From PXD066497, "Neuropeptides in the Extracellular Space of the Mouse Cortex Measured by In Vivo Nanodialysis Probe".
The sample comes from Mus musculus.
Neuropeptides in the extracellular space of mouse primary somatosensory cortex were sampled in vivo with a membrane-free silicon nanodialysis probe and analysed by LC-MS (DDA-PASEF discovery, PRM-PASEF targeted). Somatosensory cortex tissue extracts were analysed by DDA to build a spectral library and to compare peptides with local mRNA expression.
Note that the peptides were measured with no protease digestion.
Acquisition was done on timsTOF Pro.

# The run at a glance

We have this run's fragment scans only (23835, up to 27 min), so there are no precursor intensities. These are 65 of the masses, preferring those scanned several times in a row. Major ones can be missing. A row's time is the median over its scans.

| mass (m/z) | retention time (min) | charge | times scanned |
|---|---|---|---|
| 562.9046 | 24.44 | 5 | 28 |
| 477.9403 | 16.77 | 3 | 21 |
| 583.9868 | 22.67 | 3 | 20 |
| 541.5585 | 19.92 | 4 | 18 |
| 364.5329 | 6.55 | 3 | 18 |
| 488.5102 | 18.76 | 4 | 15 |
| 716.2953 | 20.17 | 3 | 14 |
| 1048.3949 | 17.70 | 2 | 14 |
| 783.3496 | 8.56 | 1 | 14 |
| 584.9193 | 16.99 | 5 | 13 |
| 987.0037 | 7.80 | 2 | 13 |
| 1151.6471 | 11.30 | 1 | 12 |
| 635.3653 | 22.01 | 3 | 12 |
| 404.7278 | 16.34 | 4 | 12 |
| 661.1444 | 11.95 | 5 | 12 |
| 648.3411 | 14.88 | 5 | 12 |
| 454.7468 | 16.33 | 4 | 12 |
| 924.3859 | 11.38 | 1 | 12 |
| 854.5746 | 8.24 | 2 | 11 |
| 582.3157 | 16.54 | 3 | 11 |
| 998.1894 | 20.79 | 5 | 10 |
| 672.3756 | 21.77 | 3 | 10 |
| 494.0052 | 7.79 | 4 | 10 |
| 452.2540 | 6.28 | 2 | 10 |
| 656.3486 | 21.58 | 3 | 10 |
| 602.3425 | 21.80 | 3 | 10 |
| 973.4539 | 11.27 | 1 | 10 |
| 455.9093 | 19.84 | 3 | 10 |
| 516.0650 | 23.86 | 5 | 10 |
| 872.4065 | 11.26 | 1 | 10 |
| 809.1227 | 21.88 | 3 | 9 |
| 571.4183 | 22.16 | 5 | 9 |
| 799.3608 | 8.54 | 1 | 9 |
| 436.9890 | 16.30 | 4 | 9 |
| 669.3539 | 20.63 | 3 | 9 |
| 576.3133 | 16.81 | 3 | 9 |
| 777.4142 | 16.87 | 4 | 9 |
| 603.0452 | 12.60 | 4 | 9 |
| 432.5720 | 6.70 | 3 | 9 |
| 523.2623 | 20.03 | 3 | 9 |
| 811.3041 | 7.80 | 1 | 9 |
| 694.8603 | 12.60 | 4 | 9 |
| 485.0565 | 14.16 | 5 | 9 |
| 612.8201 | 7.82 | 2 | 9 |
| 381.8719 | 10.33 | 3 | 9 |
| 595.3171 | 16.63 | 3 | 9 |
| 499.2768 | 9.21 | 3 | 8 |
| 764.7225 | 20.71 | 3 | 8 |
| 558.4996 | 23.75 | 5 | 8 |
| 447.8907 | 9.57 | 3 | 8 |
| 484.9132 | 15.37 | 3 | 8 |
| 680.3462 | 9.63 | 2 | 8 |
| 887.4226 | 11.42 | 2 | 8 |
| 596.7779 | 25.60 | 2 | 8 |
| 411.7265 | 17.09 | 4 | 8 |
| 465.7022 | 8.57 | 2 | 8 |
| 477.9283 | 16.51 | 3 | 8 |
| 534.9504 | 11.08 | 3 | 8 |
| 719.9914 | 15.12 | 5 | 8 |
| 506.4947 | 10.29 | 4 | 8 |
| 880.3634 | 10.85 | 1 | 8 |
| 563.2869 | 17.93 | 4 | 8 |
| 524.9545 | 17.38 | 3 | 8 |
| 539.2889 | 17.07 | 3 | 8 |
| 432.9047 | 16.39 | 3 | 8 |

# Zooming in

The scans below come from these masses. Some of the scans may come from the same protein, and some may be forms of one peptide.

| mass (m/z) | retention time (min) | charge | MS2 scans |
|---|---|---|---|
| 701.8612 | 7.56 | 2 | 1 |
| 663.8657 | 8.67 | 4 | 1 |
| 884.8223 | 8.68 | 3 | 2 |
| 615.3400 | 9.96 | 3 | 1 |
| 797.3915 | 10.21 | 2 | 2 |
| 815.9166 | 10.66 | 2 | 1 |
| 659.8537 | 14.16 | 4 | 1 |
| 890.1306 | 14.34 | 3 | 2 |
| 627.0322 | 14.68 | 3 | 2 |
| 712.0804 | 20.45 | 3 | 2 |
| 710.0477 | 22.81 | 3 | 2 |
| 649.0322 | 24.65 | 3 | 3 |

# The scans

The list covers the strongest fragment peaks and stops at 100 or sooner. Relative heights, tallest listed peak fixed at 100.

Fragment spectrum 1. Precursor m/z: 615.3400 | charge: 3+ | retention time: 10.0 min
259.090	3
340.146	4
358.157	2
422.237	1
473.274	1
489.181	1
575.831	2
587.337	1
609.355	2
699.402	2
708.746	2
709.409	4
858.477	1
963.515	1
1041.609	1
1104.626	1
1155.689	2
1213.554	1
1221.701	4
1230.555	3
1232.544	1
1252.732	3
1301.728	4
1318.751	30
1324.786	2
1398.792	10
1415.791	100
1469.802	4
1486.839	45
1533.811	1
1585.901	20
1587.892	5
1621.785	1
Proposed peptide: EEVAPPASGTRKARVLY
Match confidence: 90%
Other contenders: n/a
Source protein: Endophilin-B2 (Sh3glb2, Q8R3V5)
What each peak is: 575.83 y10++, 1221.70 y11, 1318.75 y12, 1415.79 y13, 1486.84 y14, 1585.90 y15, 259.09 b2, 358.16 b3, 1301.73 y12-NH3, 1398.79 y13-NH3, 699.40 y13-H2O++, 1469.80 y14-NH3, 340.15 b3-H2O

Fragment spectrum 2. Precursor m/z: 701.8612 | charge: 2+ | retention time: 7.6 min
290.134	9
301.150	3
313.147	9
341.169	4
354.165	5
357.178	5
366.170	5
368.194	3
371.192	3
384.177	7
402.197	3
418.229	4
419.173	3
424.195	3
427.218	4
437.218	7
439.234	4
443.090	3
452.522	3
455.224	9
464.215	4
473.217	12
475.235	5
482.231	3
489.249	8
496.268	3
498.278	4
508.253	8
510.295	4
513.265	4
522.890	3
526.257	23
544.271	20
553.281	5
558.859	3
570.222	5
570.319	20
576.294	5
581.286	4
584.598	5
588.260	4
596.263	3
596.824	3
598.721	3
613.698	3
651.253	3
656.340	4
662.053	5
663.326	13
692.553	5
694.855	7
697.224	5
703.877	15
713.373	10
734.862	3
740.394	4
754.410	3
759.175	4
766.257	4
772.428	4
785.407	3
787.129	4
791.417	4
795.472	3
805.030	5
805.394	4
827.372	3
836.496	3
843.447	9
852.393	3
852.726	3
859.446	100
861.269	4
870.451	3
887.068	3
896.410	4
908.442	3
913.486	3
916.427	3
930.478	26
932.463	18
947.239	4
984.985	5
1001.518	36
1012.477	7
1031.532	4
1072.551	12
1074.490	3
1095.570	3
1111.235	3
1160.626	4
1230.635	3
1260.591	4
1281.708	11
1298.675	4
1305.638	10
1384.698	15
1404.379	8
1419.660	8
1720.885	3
Proposed peptide: ATASAAAPVSSAKPSS
Match confidence: 99%
Other contenders: n/a
Source protein: Clathrin coat assembly protein AP180 (Snap91, Q61548)
What each peak is: 290.13 y3, 418.23 y4, 576.29 y6, 663.33 y7, 859.45 y9, 930.48 y10, 1001.52 y11, 1072.55 y12, 1230.64 y14, 402.20 b5, 544.27 b7, 740.39 b9, 313.15 b4-H2O, 455.22 b6-H2O, 526.26 b7-H2O, 1095.57 b13-H2O, 596.82 b14-H2O++, 301.15 internal-ASAA, 371.19 internal-PVSS, 570.32 internal-PVSSAK

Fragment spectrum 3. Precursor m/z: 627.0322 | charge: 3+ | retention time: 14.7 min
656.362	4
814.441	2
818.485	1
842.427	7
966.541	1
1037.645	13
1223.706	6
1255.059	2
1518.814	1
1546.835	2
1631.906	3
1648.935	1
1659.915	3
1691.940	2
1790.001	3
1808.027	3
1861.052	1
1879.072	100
Proposed peptide: AVLRTDGEPRARLGALLA
Match confidence: 60%
Other contenders: n/a
Source protein: Cholecystokinin (Cck, P09240), if the peptide is right
What each peak is: 1037.65 y10, 1223.71 y12, 1808.03 y17, 656.36 b6, 842.43 b8, 1790.00 b17, 1691.94 y16-NH3, 1546.84 b15-NH3, 1659.92 b16-NH3, 1879.07 precursor

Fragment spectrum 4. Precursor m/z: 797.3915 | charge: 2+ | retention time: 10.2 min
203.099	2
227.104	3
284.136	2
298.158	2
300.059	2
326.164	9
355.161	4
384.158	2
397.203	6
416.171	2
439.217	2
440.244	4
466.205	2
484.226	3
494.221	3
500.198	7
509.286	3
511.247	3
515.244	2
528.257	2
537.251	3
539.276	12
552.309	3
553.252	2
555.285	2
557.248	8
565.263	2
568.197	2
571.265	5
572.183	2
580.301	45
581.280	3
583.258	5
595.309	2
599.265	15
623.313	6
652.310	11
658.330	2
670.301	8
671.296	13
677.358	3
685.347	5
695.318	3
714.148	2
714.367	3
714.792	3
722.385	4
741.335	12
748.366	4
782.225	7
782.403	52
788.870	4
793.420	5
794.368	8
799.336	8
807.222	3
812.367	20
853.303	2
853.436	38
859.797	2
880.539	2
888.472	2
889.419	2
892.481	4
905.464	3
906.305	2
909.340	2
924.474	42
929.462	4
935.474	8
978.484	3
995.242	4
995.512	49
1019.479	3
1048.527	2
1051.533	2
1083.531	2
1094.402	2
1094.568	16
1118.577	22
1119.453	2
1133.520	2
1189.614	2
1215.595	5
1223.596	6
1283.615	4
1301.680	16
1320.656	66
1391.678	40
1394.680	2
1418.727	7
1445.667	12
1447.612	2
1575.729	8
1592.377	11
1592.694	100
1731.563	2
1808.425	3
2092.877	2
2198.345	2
Proposed peptide: DSAPEVAAAPKPDAAPS
Match confidence: 99%
Other contenders: n/a
Source protein: Clathrin coat assembly protein AP180 (Snap91, Q61548)
What each peak is: 203.10 y2, 557.25 y6, 685.35 y7, 782.40 y8, 853.44 y9, 924.47 y10, 995.51 y11, 1094.57 y12, 500.20 b5, 599.27 b6, 670.30 b7, 741.34 b8, 812.37 b9, 1320.66 b14, 1391.68 b15, 978.48 y11-NH3, 539.28 y12-NH3++, 794.37 b9-H2O, 652.31 b14-NH3++, 571.27 a6, 788.87 precursor-NH3++, 355.16 internal-PDAA, 397.20 internal-APEV

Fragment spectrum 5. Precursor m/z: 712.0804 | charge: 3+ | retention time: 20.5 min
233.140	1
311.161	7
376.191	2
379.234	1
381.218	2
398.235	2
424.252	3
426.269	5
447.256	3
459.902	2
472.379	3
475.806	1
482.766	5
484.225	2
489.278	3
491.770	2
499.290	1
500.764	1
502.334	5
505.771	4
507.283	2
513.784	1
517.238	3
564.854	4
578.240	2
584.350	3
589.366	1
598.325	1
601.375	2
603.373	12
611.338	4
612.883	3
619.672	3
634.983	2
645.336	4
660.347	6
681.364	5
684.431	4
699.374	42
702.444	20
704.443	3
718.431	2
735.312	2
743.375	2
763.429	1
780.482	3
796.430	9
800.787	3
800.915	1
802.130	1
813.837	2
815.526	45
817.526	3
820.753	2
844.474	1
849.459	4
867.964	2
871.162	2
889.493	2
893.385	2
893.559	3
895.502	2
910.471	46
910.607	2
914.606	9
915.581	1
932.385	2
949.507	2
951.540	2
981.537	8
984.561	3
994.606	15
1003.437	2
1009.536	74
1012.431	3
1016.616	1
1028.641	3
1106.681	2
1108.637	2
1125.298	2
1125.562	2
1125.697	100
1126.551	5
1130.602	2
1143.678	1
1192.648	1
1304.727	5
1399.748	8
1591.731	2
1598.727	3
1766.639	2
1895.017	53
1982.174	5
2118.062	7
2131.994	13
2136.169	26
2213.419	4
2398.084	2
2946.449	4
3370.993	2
Proposed peptide: RVAVSADPNVPNVIVTRLTL
Match confidence: 99%
Other contenders: n/a
Source protein: Rho GDP-dissociation inhibitor 1 (Arhgdia, Q99PT1)
What each peak is: 502.33 y4, 603.37 y5, 702.44 y6, 815.53 y7, 914.61 y8, 1028.64 y9, 1125.70 y10, 612.88 y11++, 718.43 y13++, 584.35 b6, 699.37 b7, 796.43 b8, 910.47 b9, 1009.54 b10, 660.35 b13++, 951.54 b18++, 684.43 y6-H2O, 895.50 y17-H2O++, 681.36 b7-H2O, 981.54 a10, 424.25 internal-PNVI, 426.27 internal-NVIV

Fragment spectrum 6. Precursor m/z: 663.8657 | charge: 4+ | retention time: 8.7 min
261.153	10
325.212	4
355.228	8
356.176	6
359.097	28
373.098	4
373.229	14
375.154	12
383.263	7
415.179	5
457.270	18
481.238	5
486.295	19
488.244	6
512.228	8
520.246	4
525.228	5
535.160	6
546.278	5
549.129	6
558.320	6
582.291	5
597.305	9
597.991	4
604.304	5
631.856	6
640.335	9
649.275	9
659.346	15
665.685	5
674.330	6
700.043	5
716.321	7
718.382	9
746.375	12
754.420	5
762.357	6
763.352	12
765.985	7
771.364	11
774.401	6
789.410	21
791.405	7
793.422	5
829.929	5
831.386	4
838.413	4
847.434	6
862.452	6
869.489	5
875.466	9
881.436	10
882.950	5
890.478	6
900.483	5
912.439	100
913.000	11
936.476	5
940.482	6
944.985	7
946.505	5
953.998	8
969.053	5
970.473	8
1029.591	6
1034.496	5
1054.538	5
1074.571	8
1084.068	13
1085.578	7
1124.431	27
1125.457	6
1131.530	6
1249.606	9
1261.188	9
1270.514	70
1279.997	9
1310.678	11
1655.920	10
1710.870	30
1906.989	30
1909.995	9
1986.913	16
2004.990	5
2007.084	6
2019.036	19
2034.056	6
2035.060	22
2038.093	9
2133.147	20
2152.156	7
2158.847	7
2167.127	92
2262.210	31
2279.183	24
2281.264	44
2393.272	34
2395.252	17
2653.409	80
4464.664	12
Proposed peptide: MKILPNYHHLKKTMKGSSTPVKN
Match confidence: 90%
Other contenders: n/a
Source protein: Dynactin subunit 6 (Dctn6, Q9WUB4)
What each peak is: 261.15 y2, 457.27 y4, 558.32 y5, 789.41 y8, 1655.92 y15, 2167.13 y19, 1084.07 y19++, 2393.27 y21, 1261.19 y22++, 373.23 b3, 900.48 y9-NH3, 2262.21 y20-H2O, 488.24 internal-LPNY, 649.28 internal-PNYHH, 762.36 internal-PNYHHL

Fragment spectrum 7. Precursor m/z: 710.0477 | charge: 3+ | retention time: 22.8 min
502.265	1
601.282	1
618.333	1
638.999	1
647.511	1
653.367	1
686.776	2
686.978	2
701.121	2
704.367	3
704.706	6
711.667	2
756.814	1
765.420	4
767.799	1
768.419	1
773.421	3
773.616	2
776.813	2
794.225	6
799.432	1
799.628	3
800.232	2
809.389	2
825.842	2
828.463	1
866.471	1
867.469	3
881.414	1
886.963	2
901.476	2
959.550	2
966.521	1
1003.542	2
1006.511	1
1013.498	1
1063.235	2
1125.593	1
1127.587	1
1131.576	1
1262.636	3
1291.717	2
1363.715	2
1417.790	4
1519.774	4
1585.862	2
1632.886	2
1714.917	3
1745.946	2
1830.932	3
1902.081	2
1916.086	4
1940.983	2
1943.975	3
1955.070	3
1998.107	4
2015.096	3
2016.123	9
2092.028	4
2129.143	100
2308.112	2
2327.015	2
Proposed peptide: [Acetyl]-MEQLLRAQLHTTTLRAFG
Match confidence: 60%
Other contenders: n/a
Source protein: Fructosamine-3-kinase (Fn3k, Q9ER35), if the peptide is right
What each peak is: 765.42 y7, 866.47 y8, 1003.54 y9, 502.27 y9++, 1955.07 y17, 1125.59 b9, 1262.64 b10, 1363.72 b11, 704.37 precursor-NH3+++, 704.71 precursor-NH3+++ isotope

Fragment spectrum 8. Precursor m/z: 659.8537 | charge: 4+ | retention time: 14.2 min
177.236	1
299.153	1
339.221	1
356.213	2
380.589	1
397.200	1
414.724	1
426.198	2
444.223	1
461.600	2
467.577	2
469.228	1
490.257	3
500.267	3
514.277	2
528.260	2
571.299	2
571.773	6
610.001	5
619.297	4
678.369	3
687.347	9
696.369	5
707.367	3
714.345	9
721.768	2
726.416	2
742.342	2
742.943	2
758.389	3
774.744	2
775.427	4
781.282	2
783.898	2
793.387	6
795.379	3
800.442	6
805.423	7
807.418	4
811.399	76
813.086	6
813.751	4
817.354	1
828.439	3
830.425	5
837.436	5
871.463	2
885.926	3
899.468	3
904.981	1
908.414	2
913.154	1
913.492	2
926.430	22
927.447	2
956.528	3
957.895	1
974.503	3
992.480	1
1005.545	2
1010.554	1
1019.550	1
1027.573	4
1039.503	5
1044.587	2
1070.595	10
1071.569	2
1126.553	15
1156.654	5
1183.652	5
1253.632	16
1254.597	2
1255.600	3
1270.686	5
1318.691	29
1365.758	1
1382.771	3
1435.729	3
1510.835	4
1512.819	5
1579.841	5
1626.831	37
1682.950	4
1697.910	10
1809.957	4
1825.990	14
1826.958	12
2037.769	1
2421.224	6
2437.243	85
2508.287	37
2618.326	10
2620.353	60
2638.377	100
Proposed peptide: KAPSGRMSVLKNLQSLDPSHRISD
Match confidence: 90%
Other contenders: n/a
Source protein: Cholecystokinin (Cck, P09240)
What each peak is: 490.26 y4, 714.35 y6, 811.40 y7, 926.43 y8, 1039.50 y9, 1126.55 y10, 1254.60 y11, 805.42 y14++, 2437.24 y22, 813.09 y22+++, 2508.29 y23, 1027.57 b10, 514.28 b10++, 1382.77 b13, 461.60 b13+++, 1510.84 b14, 1825.99 b17, 913.49 b17++, 1005.55 b19++, 793.39 y7-H2O, 397.20 y7-H2O++, 908.41 y8-H2O, 619.30 y11-NH3++, 1010.55 b10-NH3, 1365.76 b13-NH3, 1579.84 b15-H2O, 904.98 b17-NH3++, 1318.69 precursor++, 1255.60 y11 isotope

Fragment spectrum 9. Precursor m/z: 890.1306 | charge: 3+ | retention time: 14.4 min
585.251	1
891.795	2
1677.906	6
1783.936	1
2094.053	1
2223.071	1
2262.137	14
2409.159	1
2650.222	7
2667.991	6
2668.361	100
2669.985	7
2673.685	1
Proposed peptide: [Gln->pyro-Glu]-QPVVPAEATDPVEQRAQEAPRRQL
Match confidence: 60%
Other contenders: n/a
Source protein: Cholecystokinin (Cck, P09240), if the peptide is right
What each peak is: 1677.91 y14, 2094.05 y18, 2262.14 y20

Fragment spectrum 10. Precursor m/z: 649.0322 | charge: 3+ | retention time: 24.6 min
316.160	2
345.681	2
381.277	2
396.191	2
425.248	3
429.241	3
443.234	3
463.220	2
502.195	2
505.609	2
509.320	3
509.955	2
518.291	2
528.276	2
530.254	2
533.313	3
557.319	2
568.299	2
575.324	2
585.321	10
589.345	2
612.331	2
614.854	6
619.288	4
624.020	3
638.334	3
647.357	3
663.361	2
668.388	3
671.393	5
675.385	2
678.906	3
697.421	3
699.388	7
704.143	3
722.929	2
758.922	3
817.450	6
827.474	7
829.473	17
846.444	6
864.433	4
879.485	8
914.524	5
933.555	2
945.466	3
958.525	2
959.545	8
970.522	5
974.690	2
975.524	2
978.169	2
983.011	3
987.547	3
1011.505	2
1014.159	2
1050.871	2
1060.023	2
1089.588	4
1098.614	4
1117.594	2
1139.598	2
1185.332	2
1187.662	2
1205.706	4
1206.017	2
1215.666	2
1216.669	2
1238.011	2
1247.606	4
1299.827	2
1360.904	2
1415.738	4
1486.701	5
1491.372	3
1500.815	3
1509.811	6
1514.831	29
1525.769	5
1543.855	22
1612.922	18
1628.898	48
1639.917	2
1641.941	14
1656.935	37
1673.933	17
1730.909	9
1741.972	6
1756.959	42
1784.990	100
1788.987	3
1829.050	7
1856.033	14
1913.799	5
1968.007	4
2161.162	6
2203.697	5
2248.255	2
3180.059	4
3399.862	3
Proposed peptide: [Acetyl]-TATLRPYLSAVRATLQAA
Match confidence: 90%
Other contenders: n/a
Source protein: Actin-related protein 2/3 complex subunit 4 (Arpc4, P59999)
What each peak is: 829.47 y8, 987.55 y10, 758.92 y14++, 429.24 b4, 585.32 b5, 958.53 b8, 1215.67 b11, 1543.86 b14, 1656.94 b15, 1784.99 b16, 1856.03 b17, 970.52 y10-NH3, 1612.92 y15-NH3, 568.30 b5-NH3, 1098.61 b10-H2O, 1639.92 b15-NH3, 1216.67 b11 isotope

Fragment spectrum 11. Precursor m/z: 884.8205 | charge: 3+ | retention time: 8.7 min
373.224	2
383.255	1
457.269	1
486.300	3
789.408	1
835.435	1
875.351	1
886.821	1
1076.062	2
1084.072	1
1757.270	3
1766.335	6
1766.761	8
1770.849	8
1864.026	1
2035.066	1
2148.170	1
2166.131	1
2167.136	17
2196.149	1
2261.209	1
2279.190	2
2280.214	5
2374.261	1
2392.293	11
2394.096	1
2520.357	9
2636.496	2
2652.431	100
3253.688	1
The same neutral mass as scan 6, in a different charge state and at about the same time. Shared peaks include that scan's b3, y4, y8, y19 and y19++.
Proposed peptide: MKILPNYHHLKKTMKGSSTPVKN
Match confidence: 90%
Other contenders: n/a
Source protein: Dynactin subunit 6 (Dctn6, Q9WUB4)
What each peak is: 457.27 y4, 789.41 y8, 2167.14 y19, 1084.07 y19++, 2280.21 y20, 373.22 b3, 486.30 b4, 1864.03 b15, 2196.15 b19, 2392.29 b21, 2520.36 b22, 2374.26 b21-H2O, 2652.43 precursor

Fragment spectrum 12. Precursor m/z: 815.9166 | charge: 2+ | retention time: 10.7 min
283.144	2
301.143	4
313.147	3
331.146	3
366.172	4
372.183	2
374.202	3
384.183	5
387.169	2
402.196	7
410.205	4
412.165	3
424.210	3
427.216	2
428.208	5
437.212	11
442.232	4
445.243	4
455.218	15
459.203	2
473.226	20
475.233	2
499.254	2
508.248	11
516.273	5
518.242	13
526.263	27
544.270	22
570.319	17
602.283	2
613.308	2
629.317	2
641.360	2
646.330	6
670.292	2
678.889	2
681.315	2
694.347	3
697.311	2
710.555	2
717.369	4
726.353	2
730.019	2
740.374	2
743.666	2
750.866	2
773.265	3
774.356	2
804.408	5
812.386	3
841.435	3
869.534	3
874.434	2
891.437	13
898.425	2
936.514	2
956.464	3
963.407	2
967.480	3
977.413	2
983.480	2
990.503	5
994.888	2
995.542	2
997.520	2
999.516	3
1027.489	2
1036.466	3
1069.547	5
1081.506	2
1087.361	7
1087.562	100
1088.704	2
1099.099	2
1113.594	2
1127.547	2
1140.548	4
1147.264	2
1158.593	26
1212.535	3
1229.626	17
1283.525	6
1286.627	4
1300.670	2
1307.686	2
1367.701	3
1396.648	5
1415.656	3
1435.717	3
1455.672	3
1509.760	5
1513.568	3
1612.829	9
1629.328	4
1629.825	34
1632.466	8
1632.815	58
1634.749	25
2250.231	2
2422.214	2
Compared with scan 2, this peptide measures about 228.11 Da heavier. The peaks in common include scan 2's b5 and b7. Moved by the same mass: scan 2's y3 to 518.24 (y5 here), y4 to 646.33 (y6 here), y6 to 804.41 (y8 here), y7 to 891.44 (y9 here), y9 to 1087.56 (y11 here).
Proposed peptide: ATASAAAPVSSAKPSSDL
Match confidence: 99%
Other contenders: n/a
Source protein: Clathrin coat assembly protein AP180 (Snap91, Q61548)
What each peak is: 518.24 y5, 646.33 y6, 717.37 y7, 804.41 y8, 891.44 y9, 990.50 y10, 1087.56 y11, 1158.59 y12, 1229.63 y13, 1300.67 y14, 694.35 y15++, 402.20 b5, 473.23 b6, 544.27 b7, 1113.59 b13, 629.32 y6-NH3, 437.21 y9-H2O++, 1069.55 y11-H2O, 313.15 b4-H2O, 384.18 b5-H2O, 455.22 b6-H2O, 526.26 b7-H2O, 967.48 b12-H2O, 374.20 a5, 516.27 a7, 570.32 internal-PVSSAK

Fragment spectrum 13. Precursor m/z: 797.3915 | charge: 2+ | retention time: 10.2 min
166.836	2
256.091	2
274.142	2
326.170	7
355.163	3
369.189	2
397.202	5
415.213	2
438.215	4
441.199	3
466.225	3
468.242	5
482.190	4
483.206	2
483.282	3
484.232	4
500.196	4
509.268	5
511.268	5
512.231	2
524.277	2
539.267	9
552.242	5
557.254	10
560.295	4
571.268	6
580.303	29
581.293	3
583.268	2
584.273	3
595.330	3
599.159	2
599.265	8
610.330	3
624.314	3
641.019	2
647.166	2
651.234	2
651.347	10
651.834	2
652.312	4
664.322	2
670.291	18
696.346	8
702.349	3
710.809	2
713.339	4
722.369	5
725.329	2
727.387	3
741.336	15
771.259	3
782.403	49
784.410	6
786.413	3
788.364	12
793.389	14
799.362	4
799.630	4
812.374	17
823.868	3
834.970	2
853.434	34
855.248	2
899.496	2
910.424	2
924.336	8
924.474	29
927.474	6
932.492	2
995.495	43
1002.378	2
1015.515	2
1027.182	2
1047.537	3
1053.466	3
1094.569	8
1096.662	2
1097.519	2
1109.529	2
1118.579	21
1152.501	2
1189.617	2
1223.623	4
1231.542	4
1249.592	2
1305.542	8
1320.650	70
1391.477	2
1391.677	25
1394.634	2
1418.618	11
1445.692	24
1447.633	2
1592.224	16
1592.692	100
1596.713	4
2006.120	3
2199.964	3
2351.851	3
Same precursor as scan 4 and at about the same time. The peaks in common include scan 4's b9, b14, b15, y6, y8, y9, y10 and y12.
Proposed peptide: DSAPEVAAAPKPDAAPS
Match confidence: 99%
Other contenders: n/a
Source protein: Clathrin coat assembly protein AP180 (Snap91, Q61548)
What each peak is: 274.14 y3, 557.25 y6, 782.40 y8, 853.43 y9, 924.47 y10, 1094.57 y12, 1223.62 y13, 500.20 b5, 599.27 b6, 670.29 b7, 741.34 b8, 812.37 b9, 1249.59 b13, 1320.65 b14, 1391.68 b15, 696.35 b15++, 651.83 y14-H2O++, 256.09 b3-H2O, 482.19 b5-H2O, 652.31 b14-NH3++, 571.27 a6, 713.34 a8, 326.17 internal-PEV, 468.24 internal-PEVAA, 509.27 internal-PKPDA, 580.30 internal-PKPDAA

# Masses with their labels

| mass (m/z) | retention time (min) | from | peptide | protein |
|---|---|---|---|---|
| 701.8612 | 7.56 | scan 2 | ATASAAAPVSSAKPSS | Snap91 |
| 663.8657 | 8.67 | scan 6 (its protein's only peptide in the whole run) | MKILPNYHHLKKTMKGSSTPVKN | Dctn6 (rests on one peptide) |
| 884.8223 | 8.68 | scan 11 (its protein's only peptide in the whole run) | MKILPNYHHLKKTMKGSSTPVKN | Dctn6 (rests on one peptide) |
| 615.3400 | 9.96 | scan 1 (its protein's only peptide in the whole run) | EEVAPPASGTRKARVLY | Sh3glb2 (rests on one peptide) |
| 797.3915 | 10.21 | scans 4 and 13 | DSAPEVAAAPKPDAAPS | Snap91 |
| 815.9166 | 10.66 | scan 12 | ATASAAAPVSSAKPSSDL | Snap91 |
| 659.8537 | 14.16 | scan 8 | KAPSGRMSVLKNLQSLDPSHRISD | Cck |
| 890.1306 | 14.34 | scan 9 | [Gln->pyro-Glu]-QPVVPAEATDPVEQRAQEAPRRQL (uncertain) | Cck, if the peptide is right |
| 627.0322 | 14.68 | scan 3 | AVLRTDGEPRARLGALLA (uncertain) | Cck, if the peptide is right |
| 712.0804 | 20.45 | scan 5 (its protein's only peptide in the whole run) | RVAVSADPNVPNVIVTRLTL | Arhgdia (rests on one peptide) |
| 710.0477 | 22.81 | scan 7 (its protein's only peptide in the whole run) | [Acetyl]-MEQLLRAQLHTTTLRAFG (uncertain) | Fn3k, if the peptide is right (rests on one peptide) |
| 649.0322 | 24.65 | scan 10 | [Acetyl]-TATLRPYLSAVRATLQAA | Arpc4 |

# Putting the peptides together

- Scans 2, 4, 12 and 13: 3 peptides of Clathrin coat assembly protein AP180 (Snap91, Q61548). These scans cover residues 332-349 and 567-583 of its 901 residues.